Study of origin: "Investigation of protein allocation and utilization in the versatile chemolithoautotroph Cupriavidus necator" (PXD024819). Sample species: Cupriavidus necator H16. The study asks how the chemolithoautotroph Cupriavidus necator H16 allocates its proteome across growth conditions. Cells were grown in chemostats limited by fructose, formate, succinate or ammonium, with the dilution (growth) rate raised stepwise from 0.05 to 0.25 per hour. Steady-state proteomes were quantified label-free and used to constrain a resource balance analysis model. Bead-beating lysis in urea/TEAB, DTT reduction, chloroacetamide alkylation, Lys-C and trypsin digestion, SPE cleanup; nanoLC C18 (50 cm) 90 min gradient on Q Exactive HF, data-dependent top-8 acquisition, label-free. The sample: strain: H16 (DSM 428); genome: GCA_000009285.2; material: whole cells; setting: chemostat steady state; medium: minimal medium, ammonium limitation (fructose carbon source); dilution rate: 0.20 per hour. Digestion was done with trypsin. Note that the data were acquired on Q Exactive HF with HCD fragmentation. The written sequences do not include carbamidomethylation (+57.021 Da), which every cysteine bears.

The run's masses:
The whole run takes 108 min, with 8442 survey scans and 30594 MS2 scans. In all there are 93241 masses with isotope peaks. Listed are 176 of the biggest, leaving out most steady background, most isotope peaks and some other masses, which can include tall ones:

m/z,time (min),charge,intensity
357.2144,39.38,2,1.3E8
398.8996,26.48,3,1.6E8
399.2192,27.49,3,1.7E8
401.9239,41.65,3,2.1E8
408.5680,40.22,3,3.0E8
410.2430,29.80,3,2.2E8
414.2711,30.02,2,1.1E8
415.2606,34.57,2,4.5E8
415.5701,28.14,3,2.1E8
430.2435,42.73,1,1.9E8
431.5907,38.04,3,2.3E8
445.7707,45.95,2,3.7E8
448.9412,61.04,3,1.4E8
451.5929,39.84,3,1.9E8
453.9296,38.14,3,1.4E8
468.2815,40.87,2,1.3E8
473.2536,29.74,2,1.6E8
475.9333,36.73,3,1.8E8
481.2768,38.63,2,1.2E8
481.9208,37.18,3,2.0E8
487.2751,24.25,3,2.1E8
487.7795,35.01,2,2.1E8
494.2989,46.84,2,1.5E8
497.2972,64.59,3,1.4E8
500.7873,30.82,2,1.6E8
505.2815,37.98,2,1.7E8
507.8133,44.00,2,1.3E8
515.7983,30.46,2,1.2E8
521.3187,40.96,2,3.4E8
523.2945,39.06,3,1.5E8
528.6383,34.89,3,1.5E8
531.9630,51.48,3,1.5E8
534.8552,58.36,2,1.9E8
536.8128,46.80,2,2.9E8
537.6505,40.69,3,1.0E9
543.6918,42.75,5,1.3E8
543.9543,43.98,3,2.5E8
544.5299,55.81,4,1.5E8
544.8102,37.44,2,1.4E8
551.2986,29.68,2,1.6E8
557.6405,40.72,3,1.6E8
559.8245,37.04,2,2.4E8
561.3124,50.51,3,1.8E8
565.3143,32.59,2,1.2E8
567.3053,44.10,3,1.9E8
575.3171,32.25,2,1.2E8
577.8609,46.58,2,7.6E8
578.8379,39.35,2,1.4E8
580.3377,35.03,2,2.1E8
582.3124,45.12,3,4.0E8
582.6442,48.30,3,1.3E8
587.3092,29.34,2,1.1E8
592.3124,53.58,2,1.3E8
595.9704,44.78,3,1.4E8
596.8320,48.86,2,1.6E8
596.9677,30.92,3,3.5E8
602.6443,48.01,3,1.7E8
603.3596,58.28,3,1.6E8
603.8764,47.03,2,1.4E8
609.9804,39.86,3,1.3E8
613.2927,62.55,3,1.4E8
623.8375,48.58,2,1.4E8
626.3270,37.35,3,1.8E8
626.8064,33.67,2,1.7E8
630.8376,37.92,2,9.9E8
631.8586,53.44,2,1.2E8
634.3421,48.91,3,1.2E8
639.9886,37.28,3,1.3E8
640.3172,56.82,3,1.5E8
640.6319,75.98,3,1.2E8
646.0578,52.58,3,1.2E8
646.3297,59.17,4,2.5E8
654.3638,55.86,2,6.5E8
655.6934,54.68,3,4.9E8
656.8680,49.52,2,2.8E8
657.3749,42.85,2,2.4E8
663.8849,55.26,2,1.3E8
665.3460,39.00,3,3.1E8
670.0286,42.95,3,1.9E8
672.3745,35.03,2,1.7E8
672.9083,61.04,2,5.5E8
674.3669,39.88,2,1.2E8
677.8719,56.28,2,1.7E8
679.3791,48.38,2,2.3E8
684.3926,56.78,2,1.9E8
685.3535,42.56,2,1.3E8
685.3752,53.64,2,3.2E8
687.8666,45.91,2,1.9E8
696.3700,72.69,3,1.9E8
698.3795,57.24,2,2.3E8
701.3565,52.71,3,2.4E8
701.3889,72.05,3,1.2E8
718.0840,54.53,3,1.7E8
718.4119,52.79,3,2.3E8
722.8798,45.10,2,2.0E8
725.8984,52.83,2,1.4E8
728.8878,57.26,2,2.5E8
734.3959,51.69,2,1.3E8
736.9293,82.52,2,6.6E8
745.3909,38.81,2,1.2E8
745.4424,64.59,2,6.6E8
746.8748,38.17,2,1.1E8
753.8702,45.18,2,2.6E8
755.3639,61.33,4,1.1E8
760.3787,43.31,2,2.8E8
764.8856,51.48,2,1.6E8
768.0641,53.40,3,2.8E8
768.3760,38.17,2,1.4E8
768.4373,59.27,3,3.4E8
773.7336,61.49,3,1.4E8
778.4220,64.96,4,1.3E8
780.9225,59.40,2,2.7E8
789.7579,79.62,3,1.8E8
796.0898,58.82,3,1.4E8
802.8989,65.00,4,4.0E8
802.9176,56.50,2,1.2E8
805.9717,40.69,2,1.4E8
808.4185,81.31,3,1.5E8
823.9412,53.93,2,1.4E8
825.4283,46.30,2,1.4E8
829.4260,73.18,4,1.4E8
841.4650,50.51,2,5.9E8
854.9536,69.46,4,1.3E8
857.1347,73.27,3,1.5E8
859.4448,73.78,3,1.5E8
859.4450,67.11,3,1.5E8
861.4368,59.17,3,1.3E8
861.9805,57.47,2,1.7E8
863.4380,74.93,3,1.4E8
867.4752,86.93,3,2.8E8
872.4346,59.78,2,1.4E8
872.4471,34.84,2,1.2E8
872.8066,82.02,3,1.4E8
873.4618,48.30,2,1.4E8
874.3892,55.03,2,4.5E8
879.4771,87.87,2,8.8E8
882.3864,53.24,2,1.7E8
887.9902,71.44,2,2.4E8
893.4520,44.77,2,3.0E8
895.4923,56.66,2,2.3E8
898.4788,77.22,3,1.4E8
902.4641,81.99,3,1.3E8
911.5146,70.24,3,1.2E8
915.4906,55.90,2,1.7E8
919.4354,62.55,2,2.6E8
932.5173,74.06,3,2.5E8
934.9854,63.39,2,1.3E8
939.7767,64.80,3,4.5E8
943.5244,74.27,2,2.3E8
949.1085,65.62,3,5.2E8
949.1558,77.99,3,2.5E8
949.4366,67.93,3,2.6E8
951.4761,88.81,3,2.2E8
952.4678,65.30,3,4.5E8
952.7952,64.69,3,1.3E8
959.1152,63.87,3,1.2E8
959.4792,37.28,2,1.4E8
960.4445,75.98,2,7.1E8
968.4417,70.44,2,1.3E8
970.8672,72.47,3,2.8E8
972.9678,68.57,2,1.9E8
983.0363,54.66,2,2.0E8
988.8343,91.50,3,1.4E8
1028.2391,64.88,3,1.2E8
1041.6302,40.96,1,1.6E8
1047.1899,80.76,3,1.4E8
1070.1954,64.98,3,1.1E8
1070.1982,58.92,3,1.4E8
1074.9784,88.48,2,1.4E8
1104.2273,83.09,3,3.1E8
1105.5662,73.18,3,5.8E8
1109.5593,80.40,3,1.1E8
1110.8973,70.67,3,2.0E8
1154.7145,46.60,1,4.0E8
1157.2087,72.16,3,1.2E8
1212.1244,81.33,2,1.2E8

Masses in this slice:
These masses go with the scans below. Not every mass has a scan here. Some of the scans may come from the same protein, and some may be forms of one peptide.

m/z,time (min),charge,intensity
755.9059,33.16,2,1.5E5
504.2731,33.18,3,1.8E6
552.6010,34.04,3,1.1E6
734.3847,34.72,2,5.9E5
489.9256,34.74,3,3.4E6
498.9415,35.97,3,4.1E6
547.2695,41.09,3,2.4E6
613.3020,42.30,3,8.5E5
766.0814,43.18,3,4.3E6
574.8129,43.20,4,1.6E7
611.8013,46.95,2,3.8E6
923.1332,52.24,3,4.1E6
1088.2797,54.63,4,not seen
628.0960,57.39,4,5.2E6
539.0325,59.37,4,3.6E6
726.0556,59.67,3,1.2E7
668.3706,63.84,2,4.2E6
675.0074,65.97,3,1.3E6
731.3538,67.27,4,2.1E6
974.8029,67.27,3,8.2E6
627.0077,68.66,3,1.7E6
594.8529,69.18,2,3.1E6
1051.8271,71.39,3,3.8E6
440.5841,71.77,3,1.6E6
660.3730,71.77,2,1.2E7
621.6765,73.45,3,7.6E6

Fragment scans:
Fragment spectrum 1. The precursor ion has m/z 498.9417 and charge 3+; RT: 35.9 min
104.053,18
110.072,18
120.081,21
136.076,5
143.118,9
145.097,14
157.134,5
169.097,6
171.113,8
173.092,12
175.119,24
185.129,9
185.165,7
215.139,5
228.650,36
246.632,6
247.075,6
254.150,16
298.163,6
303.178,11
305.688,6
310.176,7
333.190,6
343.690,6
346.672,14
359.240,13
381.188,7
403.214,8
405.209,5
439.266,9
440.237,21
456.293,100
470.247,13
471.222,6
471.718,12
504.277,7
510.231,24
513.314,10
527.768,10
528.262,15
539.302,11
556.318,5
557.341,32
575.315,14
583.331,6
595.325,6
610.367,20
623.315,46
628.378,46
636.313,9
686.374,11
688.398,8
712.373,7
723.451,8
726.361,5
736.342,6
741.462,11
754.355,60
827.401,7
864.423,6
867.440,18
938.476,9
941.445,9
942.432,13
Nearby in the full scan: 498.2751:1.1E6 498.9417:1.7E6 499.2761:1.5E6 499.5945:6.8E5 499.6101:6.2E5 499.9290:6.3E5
Identified fragments: 175.119 (y1+ +R), 359.240 (y3+ +AI), 456.293 (y4+ +P), 228.650 (y4++), 557.341 (y5+ +T), 628.378 (y6+ +A), 741.462 (y7+ +I), 173.092 (b2+ +TA), 381.188 (b4+ +AH), 510.231 (b5+ +E), 623.315 (b6+ +I), 754.355 (b7+ +M), 867.440 (b8+ +I), 938.476 (b9+ +A), 439.266 (y4-NH3+), 610.367 (y6-H2O+), 305.688 (y6-H2O++), 723.451 (y7-H2O+), 736.342 (b7-H2O+), 145.097 (a2+), 595.325 (a6+), 726.361 (a7+), 157.134 (int(IA-CO)), 169.097 (int(PA)), 185.129 (int(IA)), 104.053 (imm M), 110.072 (imm H)
Best candidate: TAAHEIMIATPAIR (confident, 99%)
Probably mixed in: PSAVHAELLAVTER [z=3] - 405.209 (y3+), 504.277 (y4+), 575.315 (y5+), 688.398 (y6+)

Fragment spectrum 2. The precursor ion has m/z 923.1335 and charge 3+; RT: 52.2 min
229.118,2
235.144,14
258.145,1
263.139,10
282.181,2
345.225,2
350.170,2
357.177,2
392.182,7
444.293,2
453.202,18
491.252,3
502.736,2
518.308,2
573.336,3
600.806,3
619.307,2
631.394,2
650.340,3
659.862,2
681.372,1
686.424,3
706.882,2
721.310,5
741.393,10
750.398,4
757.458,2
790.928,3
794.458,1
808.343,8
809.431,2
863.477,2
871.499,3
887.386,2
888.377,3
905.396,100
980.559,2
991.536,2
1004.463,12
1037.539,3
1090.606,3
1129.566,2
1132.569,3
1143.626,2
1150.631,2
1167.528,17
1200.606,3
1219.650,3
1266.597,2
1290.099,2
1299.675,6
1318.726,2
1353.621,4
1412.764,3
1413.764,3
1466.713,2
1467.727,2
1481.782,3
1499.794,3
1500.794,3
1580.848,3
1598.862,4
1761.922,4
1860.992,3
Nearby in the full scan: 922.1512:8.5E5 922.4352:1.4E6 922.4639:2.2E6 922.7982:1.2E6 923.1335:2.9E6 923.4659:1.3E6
Identified fragments: 721.310 (y7+), 808.343 (y8+ +S), 905.396 (y9+ +P), 453.202 (y9++), 1004.463 (y10+ +V), 502.736 (y10++), 1167.528 (y11+ +Y), 1266.597 (y12+ +V), 1353.621 (y13+ +S), 1466.713 (y14+ +I), 263.139 (b2+ +YV), 392.182 (b3+ +E), 491.252 (b4+ +V), 619.307 (b5+ +Q), 1129.566 (b9+), 1200.606 (b10+ +A), 600.806 (b10++), 1299.675 (b11+ +V), 650.340 (b11++), 1412.764 (b12+ +I), 706.882 (b12++), 1499.794 (b13+ +S), 750.398 (b13++), 1598.862 (b14+ +V), 1761.922 (b15+ +Y), 1860.992 (b16+ +V), 887.386 (y9-H2O+), 888.377 (y9-NH3+), 1481.782 (b13-H2O+), 741.393 (b13-H2O++), 1580.848 (b14-H2O+), 790.928 (b14-H2O++), 235.144 (a2+), 229.118 (int(VE)), 350.170 (int(SVY)), 357.177 (int(EVQ)), 518.308 (int(PHLAV)), 631.394 (int(PHLAVI)), 1413.764 (b12+ M+1), 1467.727 (y14+ M+1), 1500.794 (b13+ M+1)
Best candidate: YVEVQYPHLAVISVYVPSGSSGEER at M+2 (confident, 99%)

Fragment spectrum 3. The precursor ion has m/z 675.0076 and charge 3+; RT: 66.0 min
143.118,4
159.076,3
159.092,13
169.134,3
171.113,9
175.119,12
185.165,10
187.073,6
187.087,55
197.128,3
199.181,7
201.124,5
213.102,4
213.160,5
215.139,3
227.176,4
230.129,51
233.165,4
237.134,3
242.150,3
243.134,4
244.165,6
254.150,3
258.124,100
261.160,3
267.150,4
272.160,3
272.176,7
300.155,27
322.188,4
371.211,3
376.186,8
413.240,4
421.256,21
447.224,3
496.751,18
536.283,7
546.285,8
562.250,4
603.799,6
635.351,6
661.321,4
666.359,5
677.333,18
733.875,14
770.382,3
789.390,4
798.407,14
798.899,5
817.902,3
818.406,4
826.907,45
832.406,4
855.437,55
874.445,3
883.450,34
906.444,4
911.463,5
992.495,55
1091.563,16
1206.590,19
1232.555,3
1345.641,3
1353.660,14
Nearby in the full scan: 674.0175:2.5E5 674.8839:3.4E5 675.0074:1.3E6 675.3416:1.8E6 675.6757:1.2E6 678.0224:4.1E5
Identified fragments: 175.119 (y1+ +R), 322.188 (y2+ +F), 421.256 (y3+ +V), 536.283 (y4+ +D), 635.351 (y5+ +V), 798.407 (y6+ +Y), 855.437 (y7+ +G), 992.495 (y8+ +H), 496.751 (y8++), 1091.563 (y9+ +V), 546.285 (y9++), 1206.590 (y10+ +D), 603.799 (y10++), 1353.660 (y11+ +F), 677.333 (y11++), 733.875 (y12++ +L), 826.907 (y14++ +GE), 883.450 (y15++ +I), 258.124 (b2+ +AW), 371.211 (b3+ +I), 789.390 (y13-H2O++), 817.902 (y14-H2O++), 874.445 (y15-H2O++), 230.129 (a2+), 143.118 (int(IG-CO)), 159.076 (int(GE-CO)), 171.113 (int(IG)), 187.073 (int(GE)), 215.139 (int(EL-CO)), 233.165 (int(LF-CO)), 237.134 (int(VH)), 243.134 (int(EL)), 261.160 (int(LF)), 300.155 (int(IGE)), 376.186 (int(LFD)), 413.240 (int(IGEL)), 447.224 (int(GELF)), 159.092 (imm W), 818.406 (y14-H2O++ M+1)
Best candidate: AWIGELFDVHGYVDVFR (confident, 99%)

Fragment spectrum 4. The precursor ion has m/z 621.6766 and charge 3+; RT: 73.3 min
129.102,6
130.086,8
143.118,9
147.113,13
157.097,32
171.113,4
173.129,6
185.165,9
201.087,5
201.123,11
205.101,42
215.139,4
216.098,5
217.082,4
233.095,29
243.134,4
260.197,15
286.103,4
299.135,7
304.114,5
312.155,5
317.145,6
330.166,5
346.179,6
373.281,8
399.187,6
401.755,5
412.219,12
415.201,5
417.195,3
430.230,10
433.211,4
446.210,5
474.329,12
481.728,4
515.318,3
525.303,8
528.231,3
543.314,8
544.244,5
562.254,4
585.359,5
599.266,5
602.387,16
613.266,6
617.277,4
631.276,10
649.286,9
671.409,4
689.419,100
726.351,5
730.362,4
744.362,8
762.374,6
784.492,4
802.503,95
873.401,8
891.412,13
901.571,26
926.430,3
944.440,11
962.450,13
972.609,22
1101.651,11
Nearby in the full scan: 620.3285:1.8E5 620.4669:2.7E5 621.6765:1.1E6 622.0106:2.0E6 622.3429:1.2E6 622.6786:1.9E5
Identified fragments: 147.113 (y1+ +K), 260.197 (y2+ +L), 373.281 (y3+ +L), 474.329 (y4+ +T), 602.387 (y5+ +Q), 689.419 (y6+ +S), 802.503 (y7+ +I), 401.755 (y7++), 901.571 (y8+ +V), 972.609 (y9+ +A), 1101.651 (y10+ +E), 233.095 (b2+ +TM), 346.179 (b3+ +L), 433.211 (b4+ +S), 562.254 (b5+ +E), 649.286 (b6+ +S), 762.374 (b7+ +L), 891.412 (b8+ +E), 962.450 (b9+ +A), 129.102 (y1-H2O+), 130.086 (y1-NH3+), 585.359 (y5-NH3+), 671.409 (y6-H2O+), 784.492 (y7-H2O+), 415.201 (b4-H2O+), 544.244 (b5-H2O+), 631.276 (b6-H2O+), 744.362 (b7-H2O+), 873.401 (b8-H2O+), 944.440 (b9-H2O+), 205.101 (a2+), 143.118 (int(AV-CO)), 171.113 (int(AV)), 173.129 (int(LS-CO)), 201.087 (int(EA)), 201.123 (int(LS)), 215.139 (int(TL)), 216.098 (int(SQ)), 217.082 (int(SE)), 243.134 (int(LE)), 286.103 (int(SES-H2O)), 299.135 (int(SQT-H2O)), 304.114 (int(SES)), 312.155 (int(LSE-H2O)), 317.145 (int(SQT)), 330.166 (int(LSE)), 417.195 (int(LSES)), 430.230 (int(ISQT))
Best candidate: TMLSESLEAVISQTLLK (confident, 99%)

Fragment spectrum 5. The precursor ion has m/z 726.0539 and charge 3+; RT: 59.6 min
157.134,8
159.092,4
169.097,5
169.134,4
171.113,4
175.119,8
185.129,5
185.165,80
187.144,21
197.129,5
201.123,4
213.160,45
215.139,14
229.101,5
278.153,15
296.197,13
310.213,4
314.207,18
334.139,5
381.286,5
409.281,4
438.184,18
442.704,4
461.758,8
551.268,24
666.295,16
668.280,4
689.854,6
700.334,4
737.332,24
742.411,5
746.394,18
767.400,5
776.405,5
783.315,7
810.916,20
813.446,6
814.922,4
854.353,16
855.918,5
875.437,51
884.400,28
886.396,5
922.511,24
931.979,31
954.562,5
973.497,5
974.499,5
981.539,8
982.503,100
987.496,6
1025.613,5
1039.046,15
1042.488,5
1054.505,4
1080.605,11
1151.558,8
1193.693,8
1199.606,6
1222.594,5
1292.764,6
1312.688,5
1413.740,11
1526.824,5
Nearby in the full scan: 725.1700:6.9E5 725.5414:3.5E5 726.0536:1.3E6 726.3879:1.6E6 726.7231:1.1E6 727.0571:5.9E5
Identified fragments: 278.153 (y2+ +MK), 438.184 (y3+ +C), 551.268 (y4+ +L), 666.295 (y5+ +D), 737.332 (y6+ +A), 884.400 (y7+ +F), 442.704 (y7++), 1054.505 (y9+ +AV), 1151.558 (y10+ +P), 1222.594 (y11+ +A), 689.854 (y12++ +R), 746.394 (y13++ +L), 810.916 (y14++ +E), 875.437 (y15++ +E), 931.979 (y16++ +L), 982.503 (y17++ +T), 1039.046 (y18++ +L), 213.160 (b2+ +VL), 314.207 (b3+ +T), 954.562 (b8+), 1193.693 (b11+ +APA), 1292.764 (b12+ +V), 813.446 (b15++ +FAD), 973.497 (y17-H2O++), 296.197 (b3-H2O+), 409.281 (b4-H2O+), 185.165 (a2+), 169.097 (int(AP)), 171.113 (int(AV)), 187.144 (int(LT-CO)), 197.129 (int(LT-H2O)), 215.139 (int(LT)), 334.139 (int(FAD))
Best candidate: VLTLEELRAPAVFADLCMK (confident, 99%)

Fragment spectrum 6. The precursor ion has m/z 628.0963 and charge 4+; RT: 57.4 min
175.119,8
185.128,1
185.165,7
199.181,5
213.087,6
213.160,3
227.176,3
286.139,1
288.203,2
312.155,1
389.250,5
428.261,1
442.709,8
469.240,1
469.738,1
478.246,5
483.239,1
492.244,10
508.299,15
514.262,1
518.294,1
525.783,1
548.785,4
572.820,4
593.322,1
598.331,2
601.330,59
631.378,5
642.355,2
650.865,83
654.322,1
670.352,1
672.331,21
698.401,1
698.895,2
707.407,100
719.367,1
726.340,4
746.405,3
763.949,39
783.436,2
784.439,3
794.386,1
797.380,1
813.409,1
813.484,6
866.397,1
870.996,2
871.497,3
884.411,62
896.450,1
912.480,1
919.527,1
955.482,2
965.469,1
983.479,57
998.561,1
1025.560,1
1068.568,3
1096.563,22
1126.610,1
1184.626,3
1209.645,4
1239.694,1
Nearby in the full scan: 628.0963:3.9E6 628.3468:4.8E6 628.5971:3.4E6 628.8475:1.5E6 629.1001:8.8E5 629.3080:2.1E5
Identified fragments: 175.119 (y1+ +R), 288.203 (y2+ +I), 389.250 (y3+ +T), 518.294 (y4+ +E), 631.378 (y5+ +L), 746.405 (y6+ +D), 508.299 (y8++ +LR), 572.820 (y9++ +E), 601.330 (y10++ +G), 650.865 (y11++ +V), 707.407 (y12++ +L), 763.949 (y13++ +I), 813.484 (y14++ +V), 870.996 (y15++ +D), 919.527 (y16++ +P), 784.439 (y20+++), 428.261 (b4+), 672.331 (b6+ +ED), 884.411 (b8+ +PD), 442.709 (b8++), 983.479 (b9+ +V), 492.244 (b9++), 1096.563 (b10+ +I), 548.785 (b10++), 1209.645 (b11+ +L), 998.561 (y8-NH3+), 1184.626 (y10-NH3+), 642.355 (y11-NH3++), 698.401 (y12-H2O++), 698.895 (y12-NH3++), 654.322 (b6-H2O+), 866.397 (b8-H2O+), 965.469 (b9-H2O+), 483.239 (b9-H2O++), 955.482 (a9+), 1068.568 (a10+), 185.128 (int(AL)), 185.165 (int(VI-CO)), 199.181 (int(IL-CO)), 213.087 (int(DP)), 213.160 (int(VI)), 227.176 (int(IL)), 286.139 (int(VGE)), 312.155 (int(PDV)), 514.262 (int(LRED)), 871.497 (y15++ M+1)
Best candidate: SALREDPDVILVGELRDLETIR (confident, 99%)

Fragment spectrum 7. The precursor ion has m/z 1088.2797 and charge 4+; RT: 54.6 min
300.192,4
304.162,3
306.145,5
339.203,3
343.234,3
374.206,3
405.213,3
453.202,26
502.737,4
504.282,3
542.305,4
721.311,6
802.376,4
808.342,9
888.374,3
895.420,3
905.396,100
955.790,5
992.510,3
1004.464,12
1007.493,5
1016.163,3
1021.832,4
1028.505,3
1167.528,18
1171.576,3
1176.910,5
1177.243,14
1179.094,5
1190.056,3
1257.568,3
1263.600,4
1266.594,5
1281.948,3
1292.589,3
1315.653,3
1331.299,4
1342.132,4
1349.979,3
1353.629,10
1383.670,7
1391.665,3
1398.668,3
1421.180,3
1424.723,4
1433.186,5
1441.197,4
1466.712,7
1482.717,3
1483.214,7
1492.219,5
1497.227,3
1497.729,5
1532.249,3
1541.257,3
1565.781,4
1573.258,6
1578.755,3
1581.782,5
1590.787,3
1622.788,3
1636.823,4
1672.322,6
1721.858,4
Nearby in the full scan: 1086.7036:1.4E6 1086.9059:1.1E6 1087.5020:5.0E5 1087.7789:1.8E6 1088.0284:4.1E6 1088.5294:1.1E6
Identified fragments: 304.162 (y2+ +ER), 721.311 (y7+), 808.342 (y8+ +S), 905.396 (y9+ +P), 453.202 (y9++), 1004.464 (y10+ +V), 502.737 (y10++), 1167.528 (y11+ +Y), 1266.594 (y12+ +V), 1353.629 (y13+ +S), 1466.712 (y14+ +I), 1565.781 (y15+ +V), 1636.823 (y16+ +A), 992.510 (y19++ +PHL), 1281.948 (y35+++), 1349.979 (y37+++ +GF), 300.192 (b3+ +VVT), 504.282 (b5+ +GF), 1391.665 (b25++), 1441.197 (b26++ +V), 1497.729 (b27++ +I), 1541.257 (b28++ +S), 1590.787 (b29++ +V), 1672.322 (b30++ +Y), 1721.858 (b31++ +V), 888.374 (y9-NH3+), 1179.094 (y22-NH3++), 339.203 (b4-H2O+), 1532.249 (b28-H2O++), 1581.782 (b29-H2O++), 306.145 (int(TGF)), 405.213 (int(VTGF))
Best candidate: VVTGFGNSEFDSEGRYVEVQYPHLAVISVYVPSGSSGEER at M+3 (probable, 90%)

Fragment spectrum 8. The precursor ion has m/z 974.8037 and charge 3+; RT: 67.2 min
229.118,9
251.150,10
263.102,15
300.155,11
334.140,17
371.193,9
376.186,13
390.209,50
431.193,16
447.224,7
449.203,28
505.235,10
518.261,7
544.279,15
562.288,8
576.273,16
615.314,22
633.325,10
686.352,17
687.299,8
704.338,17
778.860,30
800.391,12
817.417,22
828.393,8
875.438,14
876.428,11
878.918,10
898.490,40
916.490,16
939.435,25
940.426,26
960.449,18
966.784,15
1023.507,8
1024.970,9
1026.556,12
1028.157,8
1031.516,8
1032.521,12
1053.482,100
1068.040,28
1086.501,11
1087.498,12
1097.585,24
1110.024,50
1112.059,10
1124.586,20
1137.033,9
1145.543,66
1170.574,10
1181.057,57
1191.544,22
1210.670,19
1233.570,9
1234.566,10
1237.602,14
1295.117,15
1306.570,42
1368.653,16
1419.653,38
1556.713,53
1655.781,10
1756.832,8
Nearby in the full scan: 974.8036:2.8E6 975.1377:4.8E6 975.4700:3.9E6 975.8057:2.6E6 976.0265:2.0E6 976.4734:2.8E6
Identified fragments: 390.209 (y4+), 505.235 (y5+ +D), 576.273 (y6+ +A), 704.338 (y7+ +Q), 817.417 (y8+ +L), 916.490 (y9+ +V), 1031.516 (y10+ +D), 1191.544 (y11+ +C), 1306.570 (y12+ +D), 1419.653 (y13+ +L), 1556.713 (y14+ +H), 778.860 (y14++), 1655.781 (y15+ +V), 828.393 (y15++), 1756.832 (y16+ +T), 878.918 (y16++), 960.449 (y17++ +Y), 1024.970 (y18++ +E), 1145.543 (y21++ +ALG), 1181.057 (y22++ +A), 1237.602 (y23++ +L), 1295.117 (y24++ +D), 1368.653 (y25++ +F), 449.203 (b4+), 562.288 (b5+ +L), 633.325 (b6+ +A), 687.299 (y7-NH3+), 800.391 (y8-NH3+), 1137.033 (y21-NH3++), 431.193 (b4-H2O+), 544.279 (b5-H2O+), 615.314 (b6-H2O+), 686.352 (b7-H2O+), 229.118 (int(DL)), 251.150 (int(HL)), 263.102 (int(FD)), 300.155 (int(DLA)), 371.193 (int(DLAA)), 376.186 (int(FDL)), 447.224 (int(FDLA))
Best candidate: SVFDLAALGEYTVHLDCDVLQADGGTR (confident, 99%)

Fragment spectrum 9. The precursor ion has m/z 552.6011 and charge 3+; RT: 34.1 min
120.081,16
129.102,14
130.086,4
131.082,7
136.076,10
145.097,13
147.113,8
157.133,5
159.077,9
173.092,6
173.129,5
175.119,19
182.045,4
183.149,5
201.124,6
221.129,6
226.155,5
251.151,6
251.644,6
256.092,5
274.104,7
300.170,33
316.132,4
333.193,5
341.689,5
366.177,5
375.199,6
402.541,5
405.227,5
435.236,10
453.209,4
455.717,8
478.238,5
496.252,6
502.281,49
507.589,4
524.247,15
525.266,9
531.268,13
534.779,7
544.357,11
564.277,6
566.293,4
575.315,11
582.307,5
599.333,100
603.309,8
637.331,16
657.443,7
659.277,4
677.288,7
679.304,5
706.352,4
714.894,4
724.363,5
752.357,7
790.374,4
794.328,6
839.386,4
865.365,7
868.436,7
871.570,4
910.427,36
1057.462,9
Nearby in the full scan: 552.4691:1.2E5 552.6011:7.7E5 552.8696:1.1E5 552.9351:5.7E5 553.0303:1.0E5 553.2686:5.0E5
Identified fragments: 175.119 (y1+ +R), 405.227 (y3+ +MV), 502.281 (y4+ +P), 251.644 (y4++), 599.333 (y5+ +P), 300.170 (y5++), 159.077 (b2+ +AS), 274.104 (b3+ +D), 524.247 (b5+ +LH), 637.331 (b6+ +L), 724.363 (b7+ +S), 910.427 (b9+ +AD), 455.717 (b9++), 1057.462 (b10+ +M[Oxidation]), 582.307 (y5-NH3+), 868.436 (y8-CH4SO+), 256.092 (b3-H2O+), 706.352 (b7-H2O+), 131.082 (a2+), 496.252 (a5+), 531.268 (precursor-CH4SO+++), 173.129 (int(LS-CO)), 201.124 (int(LS)), 251.151 (int(LH)), 366.177 (int(DLH)), 453.209 (int(SDLH))
Best candidate: ASDLHLSADM[Oxidation]PPMVR (confident, 99%)

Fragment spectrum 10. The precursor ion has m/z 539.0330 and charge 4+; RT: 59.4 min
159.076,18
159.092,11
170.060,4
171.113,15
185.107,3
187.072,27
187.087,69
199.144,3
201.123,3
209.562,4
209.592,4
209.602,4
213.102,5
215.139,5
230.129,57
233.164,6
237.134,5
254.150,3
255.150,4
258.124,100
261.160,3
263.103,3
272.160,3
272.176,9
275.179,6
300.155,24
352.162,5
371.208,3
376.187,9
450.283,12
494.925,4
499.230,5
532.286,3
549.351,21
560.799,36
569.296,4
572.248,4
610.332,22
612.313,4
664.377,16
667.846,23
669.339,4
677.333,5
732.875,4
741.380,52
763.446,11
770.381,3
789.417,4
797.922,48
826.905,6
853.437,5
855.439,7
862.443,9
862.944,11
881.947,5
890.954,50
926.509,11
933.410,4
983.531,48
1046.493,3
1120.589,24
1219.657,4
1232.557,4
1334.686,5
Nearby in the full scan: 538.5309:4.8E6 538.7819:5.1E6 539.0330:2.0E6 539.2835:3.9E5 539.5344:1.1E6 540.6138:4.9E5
Identified fragments: 450.283 (y3+ +FRK), 549.351 (y4+ +V), 275.179 (y4++), 664.377 (y5+ +D), 763.446 (y6+ +V), 926.509 (y7+ +Y), 983.531 (y8+ +G), 1120.589 (y9+ +H), 560.799 (y9++), 1219.657 (y10+ +V), 610.332 (y10++), 1334.686 (y11+ +D), 667.846 (y11++), 741.380 (y12++ +F), 797.922 (y13++ +L), 532.286 (y13+++), 862.443 (y14++ +E), 890.954 (y15++ +G), 258.124 (b2+ +AW), 371.208 (b3+ +I), 853.437 (y14-H2O++), 881.947 (y15-H2O++), 230.129 (a2+), 159.076 (int(GE-CO)), 171.113 (int(IG)), 187.072 (int(GE)), 233.164 (int(LF-CO)), 237.134 (int(VH)), 261.160 (int(LF)), 263.103 (int(FD)), 300.155 (int(IGE)), 352.162 (int(DVH)), 376.187 (int(LFD)), 499.230 (int(FDVH)), 159.092 (imm W), 862.944 (y14++ M+1)
Best candidate: AWIGELFDVHGYVDVFRK at M+2 (confident, 99%)

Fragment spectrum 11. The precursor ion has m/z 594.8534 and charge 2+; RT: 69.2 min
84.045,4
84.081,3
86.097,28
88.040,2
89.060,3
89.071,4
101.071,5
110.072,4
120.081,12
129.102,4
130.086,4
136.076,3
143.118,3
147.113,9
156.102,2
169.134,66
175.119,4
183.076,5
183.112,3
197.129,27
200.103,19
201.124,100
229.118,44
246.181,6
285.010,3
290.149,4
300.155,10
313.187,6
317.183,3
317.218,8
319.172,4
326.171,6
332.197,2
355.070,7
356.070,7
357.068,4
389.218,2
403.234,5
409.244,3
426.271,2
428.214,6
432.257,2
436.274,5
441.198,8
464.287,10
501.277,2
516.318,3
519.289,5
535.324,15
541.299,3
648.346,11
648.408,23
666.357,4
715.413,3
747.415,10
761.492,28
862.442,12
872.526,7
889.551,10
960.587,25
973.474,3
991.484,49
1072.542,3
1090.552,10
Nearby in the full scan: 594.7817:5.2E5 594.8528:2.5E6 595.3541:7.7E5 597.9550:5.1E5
Identified fragments: 147.113 (y1+ +K), 246.181 (y2+ +V), 317.218 (y3+ +A), 464.287 (y4+ +F), 535.324 (y5+ +A), 648.408 (y6+ +L), 761.492 (y7+ +L), 889.551 (y8+ +Q), 960.587 (y9+ +A), 229.118 (b2+ +DI), 300.155 (b3+ +A), 428.214 (b4+ +Q), 541.299 (b5+ +L), 129.102 (y1-H2O+), 130.086 (y1-NH3+), 872.526 (y8-NH3+), 88.040 (a1+), 201.124 (a2+), 200.103 (int(AQ)), 290.149 (int(AFA)), 313.187 (int(IAQ)), 332.197 (int(LAF)), 389.218 (int(AFAV)), 403.234 (int(LAFA)), 426.271 (int(IAQL)), 84.045 (imm Q-NH3), 84.081 (imm K-NH3), 86.097 (imm L/I), 101.071 (imm Q), 120.081 (imm F)
Best candidate: DIAQLLAFAVK (confident, 99%)

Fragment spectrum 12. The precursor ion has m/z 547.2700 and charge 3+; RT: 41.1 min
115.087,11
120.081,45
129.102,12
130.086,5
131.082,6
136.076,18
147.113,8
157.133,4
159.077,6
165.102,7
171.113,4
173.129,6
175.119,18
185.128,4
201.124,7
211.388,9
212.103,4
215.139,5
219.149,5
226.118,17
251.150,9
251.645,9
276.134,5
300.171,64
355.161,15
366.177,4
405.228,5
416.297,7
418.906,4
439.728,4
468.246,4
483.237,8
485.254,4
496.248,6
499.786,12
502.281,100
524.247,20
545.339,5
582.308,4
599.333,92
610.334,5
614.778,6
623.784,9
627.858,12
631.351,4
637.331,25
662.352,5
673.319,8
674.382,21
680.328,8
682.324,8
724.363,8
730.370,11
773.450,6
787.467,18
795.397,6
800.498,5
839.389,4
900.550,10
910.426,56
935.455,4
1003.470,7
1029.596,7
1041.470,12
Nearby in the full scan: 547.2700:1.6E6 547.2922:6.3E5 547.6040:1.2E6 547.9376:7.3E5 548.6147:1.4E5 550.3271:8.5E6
Relative to scan 9, the neutral mass is about 15.99 Da lighter. Recurring here: scan 9's b7+, b9+, y1+, y3+, y4+, y4++, y5+ and y5++. Shifted by that mass: that scan's b10+ to 1041.470.
Identified fragments: 175.119 (y1+ +R), 405.228 (y3+ +MV), 502.281 (y4+ +P), 251.645 (y4++), 599.333 (y5+ +P), 300.171 (y5++), 730.370 (y6+ +M), 1003.470 (y9+ +SAD), 159.077 (b2+ +AS), 524.247 (b5+ +DLH), 637.331 (b6+ +L), 724.363 (b7+ +S), 795.397 (b8+ +A), 910.426 (b9+ +D), 1041.470 (b10+ +M), 485.254 (y4-NH3+), 582.308 (y5-NH3+), 131.082 (a2+), 173.129 (int(LS-CO)), 201.124 (int(LS)), 251.150 (int(LH)), 366.177 (int(DLH))
Best candidate: ASDLHLSADMPPMVR (confident, 99%)
Probably mixed in: IPNTHLVM[Oxidation]HGSSSVPQELLEEIRK [z=5] - 147.113 (y1+), 416.297 (y3+), 545.339 (y4+), 674.382 (y5+), 787.467 (y6+), 900.550 (y7+), 1029.596 (y8+)

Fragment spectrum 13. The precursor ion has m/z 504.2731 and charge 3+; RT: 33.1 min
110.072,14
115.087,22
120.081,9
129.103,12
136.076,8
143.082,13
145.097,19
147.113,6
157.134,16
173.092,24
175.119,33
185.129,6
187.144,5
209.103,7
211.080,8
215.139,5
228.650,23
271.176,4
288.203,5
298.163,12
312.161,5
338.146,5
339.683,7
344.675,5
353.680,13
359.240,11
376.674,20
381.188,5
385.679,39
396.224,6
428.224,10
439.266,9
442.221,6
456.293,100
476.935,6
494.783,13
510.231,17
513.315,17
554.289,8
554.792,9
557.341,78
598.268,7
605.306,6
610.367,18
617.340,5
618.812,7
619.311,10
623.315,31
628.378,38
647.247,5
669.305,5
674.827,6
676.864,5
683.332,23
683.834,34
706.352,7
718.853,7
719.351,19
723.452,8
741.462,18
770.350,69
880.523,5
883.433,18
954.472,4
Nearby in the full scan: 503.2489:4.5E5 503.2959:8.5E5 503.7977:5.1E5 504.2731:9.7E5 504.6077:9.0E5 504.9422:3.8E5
Against scan 1, this peptide measures about 15.99 Da heavier. Recurring here: that scan's b6+, y1+, y3+, y4+, y4++, y5+, y6+ and y7+. Moved by the same mass: that scan's b7+ to 770.350, b8+ to 883.433, b9+ to 954.472.
Identified fragments: 175.119 (y1+ +R), 288.203 (y2+ +I), 359.240 (y3+ +A), 456.293 (y4+ +P), 228.650 (y4++), 557.341 (y5+ +T), 628.378 (y6+ +A), 741.462 (y7+ +I), 173.092 (b2+ +TA), 381.188 (b4+ +AH), 510.231 (b5+ +E), 623.315 (b6+ +I), 312.161 (b6++), 770.350 (b7+ +M[Oxidation]), 385.679 (b7++), 883.433 (b8+ +I), 442.221 (b8++), 954.472 (b9+ +A), 271.176 (y2-NH3+), 439.266 (y4-NH3+), 610.367 (y6-H2O+), 723.452 (y7-H2O+), 605.306 (b6-H2O+), 706.352 (b7-CH4SO+), 376.674 (b7-H2O++), 145.097 (a2+), 115.087 (int(AA-CO)), 143.082 (int(AA)), 157.134 (int(IA-CO)), 185.129 (int(IA)), 209.103 (int(AH)), 338.146 (int(AHE)), 110.072 (imm H)
Best candidate: TAAHEIM[Oxidation]IATPAIR (confident, 99%)

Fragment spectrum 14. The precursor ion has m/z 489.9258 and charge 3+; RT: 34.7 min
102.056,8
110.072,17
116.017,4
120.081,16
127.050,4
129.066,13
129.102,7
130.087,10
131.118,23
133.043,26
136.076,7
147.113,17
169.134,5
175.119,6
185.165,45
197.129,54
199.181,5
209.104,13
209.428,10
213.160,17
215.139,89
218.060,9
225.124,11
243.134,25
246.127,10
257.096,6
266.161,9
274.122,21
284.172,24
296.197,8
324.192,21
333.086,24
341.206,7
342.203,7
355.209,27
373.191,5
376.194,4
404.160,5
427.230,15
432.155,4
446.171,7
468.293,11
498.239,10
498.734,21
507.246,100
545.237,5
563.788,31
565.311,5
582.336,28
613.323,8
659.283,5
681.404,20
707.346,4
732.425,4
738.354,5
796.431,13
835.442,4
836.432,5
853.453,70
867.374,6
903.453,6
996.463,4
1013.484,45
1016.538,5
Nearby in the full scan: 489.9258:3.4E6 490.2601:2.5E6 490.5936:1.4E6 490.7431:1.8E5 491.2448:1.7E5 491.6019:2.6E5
Identified fragments: 147.113 (y1+ +K), 284.172 (y2+ +H), 355.209 (y3+ +A), 468.293 (y4+ +I), 582.336 (y5+ +N), 681.404 (y6+ +V), 341.206 (y6++), 796.431 (y7+ +D), 853.453 (y8+ +G), 427.230 (y8++), 1013.484 (y9+ +C), 507.246 (y9++), 563.788 (y10++ +L), 376.194 (y10+++), 613.323 (y11++ +V), 243.134 (b2+ +EI), 342.203 (b3+ +V), 129.102 (y1-H2O+), 130.087 (y1-NH3+), 266.161 (y2-H2O+), 565.311 (y5-NH3+), 835.442 (y8-H2O+), 836.432 (y8-NH3+), 996.463 (y9-NH3+), 498.239 (y9-H2O++), 498.734 (y9-NH3++), 225.124 (b2-H2O+), 324.192 (b3-H2O+), 102.056 (a1+), 215.139 (a2+), 185.165 (int(IV-CO)), 209.104 (int(AH)), 213.160 (int(IV)), 218.060 (int(CG)), 246.127 (int(LC-CO)), 274.122 (int(LC)), 333.086 (int(CGD)), 373.191 (int(VLC)), 432.155 (int(CGDV)), 446.171 (int(LCGD)), 110.072 (imm H), 133.043 (imm C(cam))
Best candidate: EIVLCGDVNIAHK (confident, 99%)

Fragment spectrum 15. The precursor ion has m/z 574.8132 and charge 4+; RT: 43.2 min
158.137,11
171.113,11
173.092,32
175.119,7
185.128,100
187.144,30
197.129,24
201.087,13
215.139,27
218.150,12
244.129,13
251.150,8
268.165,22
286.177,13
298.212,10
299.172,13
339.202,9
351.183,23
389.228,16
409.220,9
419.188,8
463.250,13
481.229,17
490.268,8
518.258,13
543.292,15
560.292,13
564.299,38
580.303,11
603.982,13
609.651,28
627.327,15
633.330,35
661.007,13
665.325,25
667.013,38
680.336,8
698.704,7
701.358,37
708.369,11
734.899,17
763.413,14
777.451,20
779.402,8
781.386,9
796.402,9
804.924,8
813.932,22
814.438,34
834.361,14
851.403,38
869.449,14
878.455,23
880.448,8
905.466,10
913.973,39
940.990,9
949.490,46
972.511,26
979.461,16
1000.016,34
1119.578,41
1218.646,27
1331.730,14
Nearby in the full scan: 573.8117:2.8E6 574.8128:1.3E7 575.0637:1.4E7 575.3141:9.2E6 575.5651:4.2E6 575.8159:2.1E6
Identified fragments: 218.150 (y2+ +AK), 463.250 (y5+ +SSA), 564.299 (y6+ +T), 701.358 (y7+ +H), 351.183 (y7++), 814.438 (y8+ +L), 972.511 (y10+ +GT), 1119.578 (y11+ +F), 560.292 (y11++), 1218.646 (y12+ +V), 1331.730 (y13+ +L), 734.899 (y14++ +H), 490.268 (y14+++), 763.413 (y15++ +G), 813.932 (y16++ +T), 878.455 (y17++ +E), 913.973 (y18++ +A), 609.651 (y18+++), 949.490 (y19++ +A), 633.330 (y19+++), 1000.016 (y20++ +T), 667.013 (y20+++), 185.128 (b2+ +LA), 298.212 (b3+ +L), 804.924 (y16-H2O++), 869.449 (y17-H2O++), 905.466 (y18-NH3++), 173.092 (int(TA)), 187.144 (int(LT-CO)), 197.129 (int(LT-H2O)), 201.087 (int(AE)), 215.139 (int(LT)), 244.129 (int(TAA)), 251.150 (int(HL)), 268.165 (int(ALT-H2O)), 286.177 (int(ALT)), 409.220 (int(TGHL))
Best candidate: LALTAAETGHLVFGTLHTSSAAK (confident, 99%)

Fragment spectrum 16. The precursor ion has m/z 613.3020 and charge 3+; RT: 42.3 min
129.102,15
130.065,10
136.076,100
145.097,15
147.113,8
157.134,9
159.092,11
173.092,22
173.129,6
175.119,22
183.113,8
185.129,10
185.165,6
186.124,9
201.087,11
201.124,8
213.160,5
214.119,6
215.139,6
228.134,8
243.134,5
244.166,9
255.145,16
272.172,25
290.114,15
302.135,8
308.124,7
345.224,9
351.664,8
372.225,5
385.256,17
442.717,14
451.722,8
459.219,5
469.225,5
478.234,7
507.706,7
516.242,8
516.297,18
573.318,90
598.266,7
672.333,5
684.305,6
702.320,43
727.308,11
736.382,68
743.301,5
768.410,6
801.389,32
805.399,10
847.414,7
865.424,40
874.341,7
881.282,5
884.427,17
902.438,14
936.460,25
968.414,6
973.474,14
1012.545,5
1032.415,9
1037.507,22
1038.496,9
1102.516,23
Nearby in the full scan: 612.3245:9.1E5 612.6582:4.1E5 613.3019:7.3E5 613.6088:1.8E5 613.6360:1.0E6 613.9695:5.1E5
Identified fragments: 175.119 (y1+ +R), 272.172 (y2+ +P), 385.256 (y3+ +L), 516.297 (y4+ +M), 573.318 (y5+ +G), 736.382 (y6+ +Y), 865.424 (y7+ +E), 936.460 (y8+ +A), 1037.507 (y9+ +T), 186.124 (b2+ +KG), 459.219 (b5+ +SGE), 516.242 (b6+ +G), 702.320 (b7+ +W), 351.664 (b7++), 801.389 (b8+ +V), 902.438 (b9+ +T), 451.722 (b9++), 973.474 (b10+ +A), 1102.516 (b11+ +E), 847.414 (y7-H2O+), 255.145 (b3-H2O+), 684.305 (b7-H2O+), 884.427 (b9-H2O+), 442.717 (b9-H2O++), 478.234 (b10-H2O++), 145.097 (int(TA-CO)), 173.092 (int(TA)), 173.129 (int(VT-CO)), 183.113 (int(VT-H2O)), 201.087 (int(AE)), 201.124 (int(VT)), 302.135 (int(TAE)), 136.076 (imm Y), 159.092 (imm W)
Best candidate: KGSGEGWVTAEYGMLPR (confident, 99%)
Probably mixed in: GSYLNVTAGTM[Oxidation]EEMYR [z=3] - 308.124 (b3+), 469.225 (y3+), 598.266 (y4+), 727.308 (y5+), 874.341 (y6+), 1032.415 (y8+)

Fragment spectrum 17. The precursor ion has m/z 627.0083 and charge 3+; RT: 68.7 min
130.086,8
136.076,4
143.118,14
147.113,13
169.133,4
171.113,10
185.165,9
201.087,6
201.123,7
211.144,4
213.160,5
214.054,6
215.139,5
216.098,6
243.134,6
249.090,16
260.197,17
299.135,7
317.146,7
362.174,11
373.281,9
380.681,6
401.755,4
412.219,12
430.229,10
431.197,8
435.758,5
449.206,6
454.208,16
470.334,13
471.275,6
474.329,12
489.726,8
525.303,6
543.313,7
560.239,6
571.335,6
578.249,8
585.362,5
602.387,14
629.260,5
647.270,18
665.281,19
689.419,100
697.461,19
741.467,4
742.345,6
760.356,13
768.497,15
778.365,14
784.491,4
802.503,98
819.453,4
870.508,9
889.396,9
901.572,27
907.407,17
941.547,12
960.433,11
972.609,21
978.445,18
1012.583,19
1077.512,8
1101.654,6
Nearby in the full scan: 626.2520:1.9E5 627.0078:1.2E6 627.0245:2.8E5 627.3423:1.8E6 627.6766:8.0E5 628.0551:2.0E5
Compared with scan 4, the neutral mass is about 16.00 Da heavier. Recurring here: scan 4's y4+, y5+, y6+, y7+, y7++, y8+, y9+ and y10+. Shifted by that mass: that scan's b2+ to 249.090, b3+ to 362.174, b4+ to 449.206, b5+ to 578.249, b6+ to 665.281.
Identified fragments: 147.113 (y1+ +K), 260.197 (y2+ +L), 373.281 (y3+ +L), 474.329 (y4+ +T), 602.387 (y5+ +Q), 689.419 (y6+ +S), 802.503 (y7+ +I), 401.755 (y7++), 901.572 (y8+ +V), 972.609 (y9+ +A), 1101.654 (y10+ +E), 249.090 (b2+ +TM[Oxidation]), 362.174 (b3+ +L), 449.206 (b4+ +S), 578.249 (b5+ +E), 665.281 (b6+ +S), 778.365 (b7+ +L), 907.407 (b8+ +E), 978.445 (b9+ +A), 1077.512 (b10+ +V), 130.086 (y1-NH3+), 585.362 (y5-NH3+), 784.491 (y7-H2O+), 431.197 (b4-H2O+), 560.239 (b5-H2O+), 647.270 (b6-H2O+), 760.356 (b7-H2O+), 889.396 (b8-H2O+), 960.433 (b9-H2O+), 143.118 (int(AV-CO)), 171.113 (int(AV)), 185.165 (int(VI-CO)), 201.087 (int(EA)), 201.123 (int(LS)), 213.160 (int(VI)), 215.139 (int(TL)), 216.098 (int(SQ)), 243.134 (int(LE)), 299.135 (int(SQT-H2O)), 317.146 (int(SQT)), 430.229 (int(ISQT))
Best candidate: TM[Oxidation]LSESLEAVISQTLLK (confident, 99%)

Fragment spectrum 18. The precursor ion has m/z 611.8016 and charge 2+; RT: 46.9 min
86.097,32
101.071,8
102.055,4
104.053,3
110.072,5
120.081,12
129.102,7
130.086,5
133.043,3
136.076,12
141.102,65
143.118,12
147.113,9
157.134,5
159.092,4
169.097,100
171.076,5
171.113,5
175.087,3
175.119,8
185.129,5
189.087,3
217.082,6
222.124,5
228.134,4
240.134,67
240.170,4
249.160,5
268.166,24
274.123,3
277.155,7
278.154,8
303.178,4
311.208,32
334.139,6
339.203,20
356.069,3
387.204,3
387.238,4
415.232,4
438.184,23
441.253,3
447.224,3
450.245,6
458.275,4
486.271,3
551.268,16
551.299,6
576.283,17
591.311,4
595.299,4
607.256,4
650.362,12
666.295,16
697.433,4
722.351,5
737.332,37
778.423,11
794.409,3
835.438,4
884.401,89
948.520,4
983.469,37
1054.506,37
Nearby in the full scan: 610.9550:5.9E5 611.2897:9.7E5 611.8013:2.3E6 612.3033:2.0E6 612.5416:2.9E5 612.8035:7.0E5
Compared with scan 5, this peptide measures about 953.55 Da lighter. Recurring here: that scan's y2+, y3+, y4+, y5+, y6+, y7+ and y9+.
Identified fragments: 147.113 (y1+ +K), 278.154 (y2+ +M), 438.184 (y3+ +C), 551.268 (y4+ +L), 666.295 (y5+ +D), 737.332 (y6+ +A), 884.401 (y7+ +F), 983.469 (y8+ +V), 1054.506 (y9+ +A), 576.283 (y10++ +P), 169.097 (b2+ +AP), 240.134 (b3+ +A), 339.203 (b4+ +V), 486.271 (b5+ +F), 129.102 (y1-H2O+), 130.086 (y1-NH3+), 222.124 (b3-H2O+), 141.102 (a2+), 311.208 (a4+), 458.275 (a5+), 143.118 (int(AV-CO)), 171.113 (int(AV)), 268.166 (int(PAV)), 274.123 (int(LC)), 334.139 (int(FAD)), 415.232 (int(PAVF)), 447.224 (int(FADL)), 86.097 (imm L/I), 104.053 (imm M), 120.081 (imm F), 133.043 (imm C(cam))
Best candidate: APAVFADLCMK (confident, 99%)

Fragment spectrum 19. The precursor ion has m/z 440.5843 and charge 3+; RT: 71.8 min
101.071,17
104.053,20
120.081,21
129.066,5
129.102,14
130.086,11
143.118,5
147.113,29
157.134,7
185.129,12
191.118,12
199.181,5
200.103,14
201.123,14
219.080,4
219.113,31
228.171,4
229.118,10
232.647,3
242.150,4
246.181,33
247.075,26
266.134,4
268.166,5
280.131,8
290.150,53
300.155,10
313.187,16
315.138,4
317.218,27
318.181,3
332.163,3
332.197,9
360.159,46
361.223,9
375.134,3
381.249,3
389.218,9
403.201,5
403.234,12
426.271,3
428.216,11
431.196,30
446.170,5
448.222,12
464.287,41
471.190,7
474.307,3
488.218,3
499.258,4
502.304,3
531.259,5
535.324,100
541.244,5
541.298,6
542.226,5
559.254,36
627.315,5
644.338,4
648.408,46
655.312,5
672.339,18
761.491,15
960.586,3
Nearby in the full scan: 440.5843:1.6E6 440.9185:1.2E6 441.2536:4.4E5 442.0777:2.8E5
Relative to scan 11, this peptide measures about 131.04 Da heavier. Recurring here: that scan's y1+, y2+, y3+, y4+, y5+, y6+, y7+ and y9+. Shifted by that mass: that scan's b2+ to 360.159 (b3+ here), b3+ to 431.196 (b4+ here), b4+ to 559.254 (b5+ here), b5+ to 672.339 (b6+ here).
Identified fragments: 147.113 (y1+ +K), 246.181 (y2+ +V), 317.218 (y3+ +A), 464.287 (y4+ +F), 232.647 (y4++), 535.324 (y5+ +A), 268.166 (y5++), 648.408 (y6+ +L), 761.491 (y7+ +L), 381.249 (y7++), 960.586 (y9+ +AQ), 247.075 (b2+ +MD), 360.159 (b3+ +I), 431.196 (b4+ +A), 559.254 (b5+ +Q), 672.339 (b6+ +L), 129.102 (y1-H2O+), 130.086 (y1-NH3+), 228.171 (y2-H2O+), 541.244 (b5-H2O+), 542.226 (b5-NH3+), 655.312 (b6-NH3+), 219.080 (a2+), 332.163 (a3+), 403.201 (a4+), 531.259 (a5+), 157.134 (int(IA-CO)), 185.129 (int(IA)), 191.118 (int(AF-CO)), 200.103 (int(AQ)), 201.123 (int(DI-CO)), 219.113 (int(AF)), 229.118 (int(DI)), 242.150 (int(QL)), 290.150 (int(AFA)), 300.155 (int(DIA)), 313.187 (int(IAQ)), 318.181 (int(FAV)), 332.197 (int(LAF)), 389.218 (int(AFAV)), 403.234 (int(LAFA)), 426.271 (int(IAQL)), 428.216 (int(DIAQ)), 101.071 (imm Q), 104.053 (imm M), 120.081 (imm F)
Best candidate: MDIAQLLAFAVK (confident, 99%)

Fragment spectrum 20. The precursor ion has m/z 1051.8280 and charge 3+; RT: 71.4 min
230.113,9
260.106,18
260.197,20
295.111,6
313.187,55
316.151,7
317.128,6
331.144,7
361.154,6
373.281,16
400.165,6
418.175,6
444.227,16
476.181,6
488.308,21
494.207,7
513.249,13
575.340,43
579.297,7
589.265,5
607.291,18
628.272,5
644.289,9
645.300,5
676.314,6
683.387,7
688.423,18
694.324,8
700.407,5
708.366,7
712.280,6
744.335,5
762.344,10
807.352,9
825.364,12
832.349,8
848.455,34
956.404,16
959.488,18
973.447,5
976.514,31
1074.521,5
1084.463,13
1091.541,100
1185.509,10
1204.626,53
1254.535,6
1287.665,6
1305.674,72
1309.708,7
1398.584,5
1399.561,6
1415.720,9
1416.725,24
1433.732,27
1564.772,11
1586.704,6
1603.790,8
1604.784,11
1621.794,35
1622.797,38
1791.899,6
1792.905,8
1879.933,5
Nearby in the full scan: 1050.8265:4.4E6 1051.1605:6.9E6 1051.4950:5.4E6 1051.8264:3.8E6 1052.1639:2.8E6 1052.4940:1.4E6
Identified fragments: 260.197 (y2+ +IK), 373.281 (y3+ +L), 488.308 (y4+ +D), 575.340 (y5+ +S), 688.423 (y6+ +L), 848.455 (y7+ +C), 976.514 (y8+ +Q), 1091.541 (y9+ +D), 1204.626 (y10+ +L), 1305.674 (y11+ +T), 1433.732 (y12+ +Q), 1564.772 (y13+ +M), 1621.794 (y14+ +G), 1791.899 (y16+ +GL), 313.187 (b3+ +IAQ), 444.227 (b4+ +M), 607.291 (b5+ +Y), 694.324 (b6+ +S), 825.364 (b7+ +M), 956.404 (b8+ +M), 1084.463 (b9+ +Q), 1185.509 (b10+ +T), 1586.704 (b15+), 959.488 (y8-NH3+), 1074.521 (y9-NH3+), 1287.665 (y11-H2O+), 1415.720 (y12-H2O+), 708.366 (y12-H2O++), 1603.790 (y14-H2O+), 676.314 (b6-H2O+), 807.352 (b7-H2O+), 1254.535 (b11-H2O+), 1398.584 (b13-H2O+), 1399.561 (b13-NH3+), 579.297 (a5+), 230.113 (int(QT)), 260.106 (int(QM)), 295.111 (int(MY)), 316.151 (int(LSD)), 317.128 (int(GMQ)), 331.144 (int(AQM)), 361.154 (int(MQT)), 418.175 (int(GMQT)), 476.181 (int(CLSD)), 494.207 (int(AQMY)), 1416.725 (y12-H2O+ M+1), 1604.784 (y14-H2O+ M+1), 1622.797 (y14+ M+1), 1792.905 (y16+ M+1)
Best candidate: IAQMYSMMQTSSGLGMQTLDQCLSDLIK at M+3 (confident, 99%)

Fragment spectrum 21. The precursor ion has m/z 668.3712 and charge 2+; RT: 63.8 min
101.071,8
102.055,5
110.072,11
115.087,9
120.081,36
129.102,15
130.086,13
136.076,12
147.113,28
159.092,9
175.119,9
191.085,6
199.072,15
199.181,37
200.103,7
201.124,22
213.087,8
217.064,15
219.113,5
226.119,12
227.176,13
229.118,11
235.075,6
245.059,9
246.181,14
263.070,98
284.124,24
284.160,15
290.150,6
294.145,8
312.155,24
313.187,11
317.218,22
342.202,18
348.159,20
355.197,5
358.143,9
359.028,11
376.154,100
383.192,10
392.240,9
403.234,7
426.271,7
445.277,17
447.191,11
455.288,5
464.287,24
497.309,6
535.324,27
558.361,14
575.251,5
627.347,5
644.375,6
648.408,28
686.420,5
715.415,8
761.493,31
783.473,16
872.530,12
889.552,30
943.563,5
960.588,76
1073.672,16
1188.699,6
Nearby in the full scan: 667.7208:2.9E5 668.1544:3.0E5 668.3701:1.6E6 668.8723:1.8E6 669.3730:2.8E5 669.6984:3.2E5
Against scan 19, the neutral mass is about 16.00 Da heavier. The peaks in common include that scan's y1+, y2+, y3+, y4+, y5+, y6+, y7+ and y9+. Moved by the same mass: that scan's b2+ to 263.070, b3+ to 376.154, b4+ to 447.191, b5+ to 575.251.
Identified fragments: 147.113 (y1+ +K), 246.181 (y2+ +V), 317.218 (y3+ +A), 464.287 (y4+ +F), 535.324 (y5+ +A), 648.408 (y6+ +L), 761.493 (y7+ +L), 889.552 (y8+ +Q), 445.277 (y8++), 960.588 (y9+ +A), 1073.672 (y10+ +I), 1188.699 (y11+ +D), 263.070 (b2+ +M[Oxidation]D), 376.154 (b3+ +I), 447.191 (b4+ +A), 575.251 (b5+ +Q), 129.102 (y1-H2O+), 130.086 (y1-NH3+), 872.530 (y8-NH3+), 943.563 (y9-NH3+), 199.072 (b2-CH4SO+), 245.059 (b2-H2O+), 312.155 (b3-CH4SO+), 358.143 (b3-H2O+), 383.192 (b4-CH4SO+), 235.075 (a2+), 348.159 (a3+), 199.181 (int(LL-CO)), 200.103 (int(AQ)), 201.124 (int(DI-CO)), 219.113 (int(AF)), 227.176 (int(LL)), 229.118 (int(DI)), 290.150 (int(AFA)), 313.187 (int(IAQ)), 403.234 (int(LAFA)), 426.271 (int(IAQL)), 101.071 (imm Q), 120.081 (imm F)
Best candidate: M[Oxidation]DIAQLLAFAVK (confident, 99%)

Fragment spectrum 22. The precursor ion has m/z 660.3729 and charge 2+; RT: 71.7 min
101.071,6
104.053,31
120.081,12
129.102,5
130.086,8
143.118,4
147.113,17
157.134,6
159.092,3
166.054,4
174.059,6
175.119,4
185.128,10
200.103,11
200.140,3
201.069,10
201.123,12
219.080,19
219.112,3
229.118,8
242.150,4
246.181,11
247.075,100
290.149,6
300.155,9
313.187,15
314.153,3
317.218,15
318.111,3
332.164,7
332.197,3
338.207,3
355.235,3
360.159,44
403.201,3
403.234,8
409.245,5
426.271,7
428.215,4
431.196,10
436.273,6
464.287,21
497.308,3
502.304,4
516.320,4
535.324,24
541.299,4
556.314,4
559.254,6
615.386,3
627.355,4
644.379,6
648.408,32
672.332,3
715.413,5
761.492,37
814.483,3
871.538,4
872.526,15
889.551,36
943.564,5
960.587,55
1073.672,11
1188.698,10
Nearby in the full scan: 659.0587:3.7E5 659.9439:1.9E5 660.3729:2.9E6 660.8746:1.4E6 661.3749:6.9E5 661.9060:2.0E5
The same neutral mass as scan 19, in a different charge state and at about the same time. Recurring here: scan 19's y1+, y2+, y3+, y4+, y5+, y6+, y7+ and y9+.
Identified fragments: 147.113 (y1+ +K), 246.181 (y2+ +V), 317.218 (y3+ +A), 464.287 (y4+ +F), 535.324 (y5+ +A), 648.408 (y6+ +L), 761.492 (y7+ +L), 889.551 (y8+ +Q), 960.587 (y9+ +A), 1073.672 (y10+ +I), 1188.698 (y11+ +D), 247.075 (b2+ +MD), 360.159 (b3+ +I), 431.196 (b4+ +A), 559.254 (b5+ +Q), 672.332 (b6+ +L), 129.102 (y1-H2O+), 130.086 (y1-NH3+), 872.526 (y8-NH3+), 943.564 (y9-NH3+), 219.080 (a2+), 332.164 (a3+), 403.201 (a4+), 157.134 (int(IA-CO)), 185.128 (int(IA)), 200.103 (int(AQ)), 201.123 (int(DI-CO)), 219.112 (int(AF)), 229.118 (int(DI)), 242.150 (int(QL)), 290.149 (int(AFA)), 300.155 (int(DIA)), 313.187 (int(IAQ)), 332.197 (int(LAF)), 355.235 (int(QLL)), 403.234 (int(LAFA)), 426.271 (int(IAQL)), 428.215 (int(DIAQ)), 101.071 (imm Q), 104.053 (imm M), 120.081 (imm F)
Best candidate: MDIAQLLAFAVK (confident, 99%)

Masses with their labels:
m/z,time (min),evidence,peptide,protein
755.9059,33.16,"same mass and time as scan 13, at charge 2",TAAHEIM[Oxidation]IATPAIR,pilT
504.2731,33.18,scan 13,TAAHEIM[Oxidation]IATPAIR,pilT
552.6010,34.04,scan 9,ASDLHLSADM[Oxidation]PPMVR,pilT
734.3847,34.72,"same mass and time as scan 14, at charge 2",EIVLCGDVNIAHK,xth
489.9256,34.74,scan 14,EIVLCGDVNIAHK,xth
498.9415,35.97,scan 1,TAAHEIMIATPAIR,pilT
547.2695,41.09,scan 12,ASDLHLSADMPPMVR,pilT
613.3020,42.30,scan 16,KGSGEGWVTAEYGMLPR,rph
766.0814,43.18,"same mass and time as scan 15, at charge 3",LALTAAETGHLVFGTLHTSSAAK,pilT
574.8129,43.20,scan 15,LALTAAETGHLVFGTLHTSSAAK,pilT
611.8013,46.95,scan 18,APAVFADLCMK,pilT
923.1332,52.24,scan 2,YVEVQYPHLAVISVYVPSGSSGEER at M+2,xth
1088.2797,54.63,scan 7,VVTGFGNSEFDSEGRYVEVQYPHLAVISVYVPSGSSGEER at M+3,xth
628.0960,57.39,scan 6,SALREDPDVILVGELRDLETIR,pilT
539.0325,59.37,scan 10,AWIGELFDVHGYVDVFRK at M+2,xth
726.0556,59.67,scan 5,VLTLEELRAPAVFADLCMK,pilT
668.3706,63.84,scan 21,M[Oxidation]DIAQLLAFAVK,pilT
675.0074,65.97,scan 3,AWIGELFDVHGYVDVFR,xth
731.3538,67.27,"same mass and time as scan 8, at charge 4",SVFDLAALGEYTVHLDCDVLQADGGTR,rph
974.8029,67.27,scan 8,SVFDLAALGEYTVHLDCDVLQADGGTR,rph
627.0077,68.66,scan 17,TM[Oxidation]LSESLEAVISQTLLK,pilT
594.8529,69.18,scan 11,DIAQLLAFAVK,pilT
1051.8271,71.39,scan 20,IAQMYSMMQTSSGLGMQTLDQCLSDLIK at M+3,pilT
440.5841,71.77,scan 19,MDIAQLLAFAVK,pilT
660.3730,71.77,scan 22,MDIAQLLAFAVK,pilT
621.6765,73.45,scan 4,TMLSESLEAVISQTLLK,pilT

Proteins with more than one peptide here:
- Scans 1, 4, 5, 6, 9, 11, 12, 13, 15, 17, 18, 19, 20, 21 and 22: 10 peptides of Type IV pilus twitching motility protein PilT (pilT, Q0K742). These scans cover residues 1-12, 15-29, 103-121, 191-235, 254-270, 278-291 and 299-326 of its 347 residues.
- Scans 2, 3, 7, 10 and 14: 5 peptides of Exodeoxyribonuclease III (xth, Q0KF46). These scans cover residues 80-119, 143-155 and 177-194 of its 258 residues.
- Scans 8 and 16: 2 peptides of Ribonuclease PH (rph, Q0KD27). These scans cover residues 52-68 and 100-126 of its 239 residues.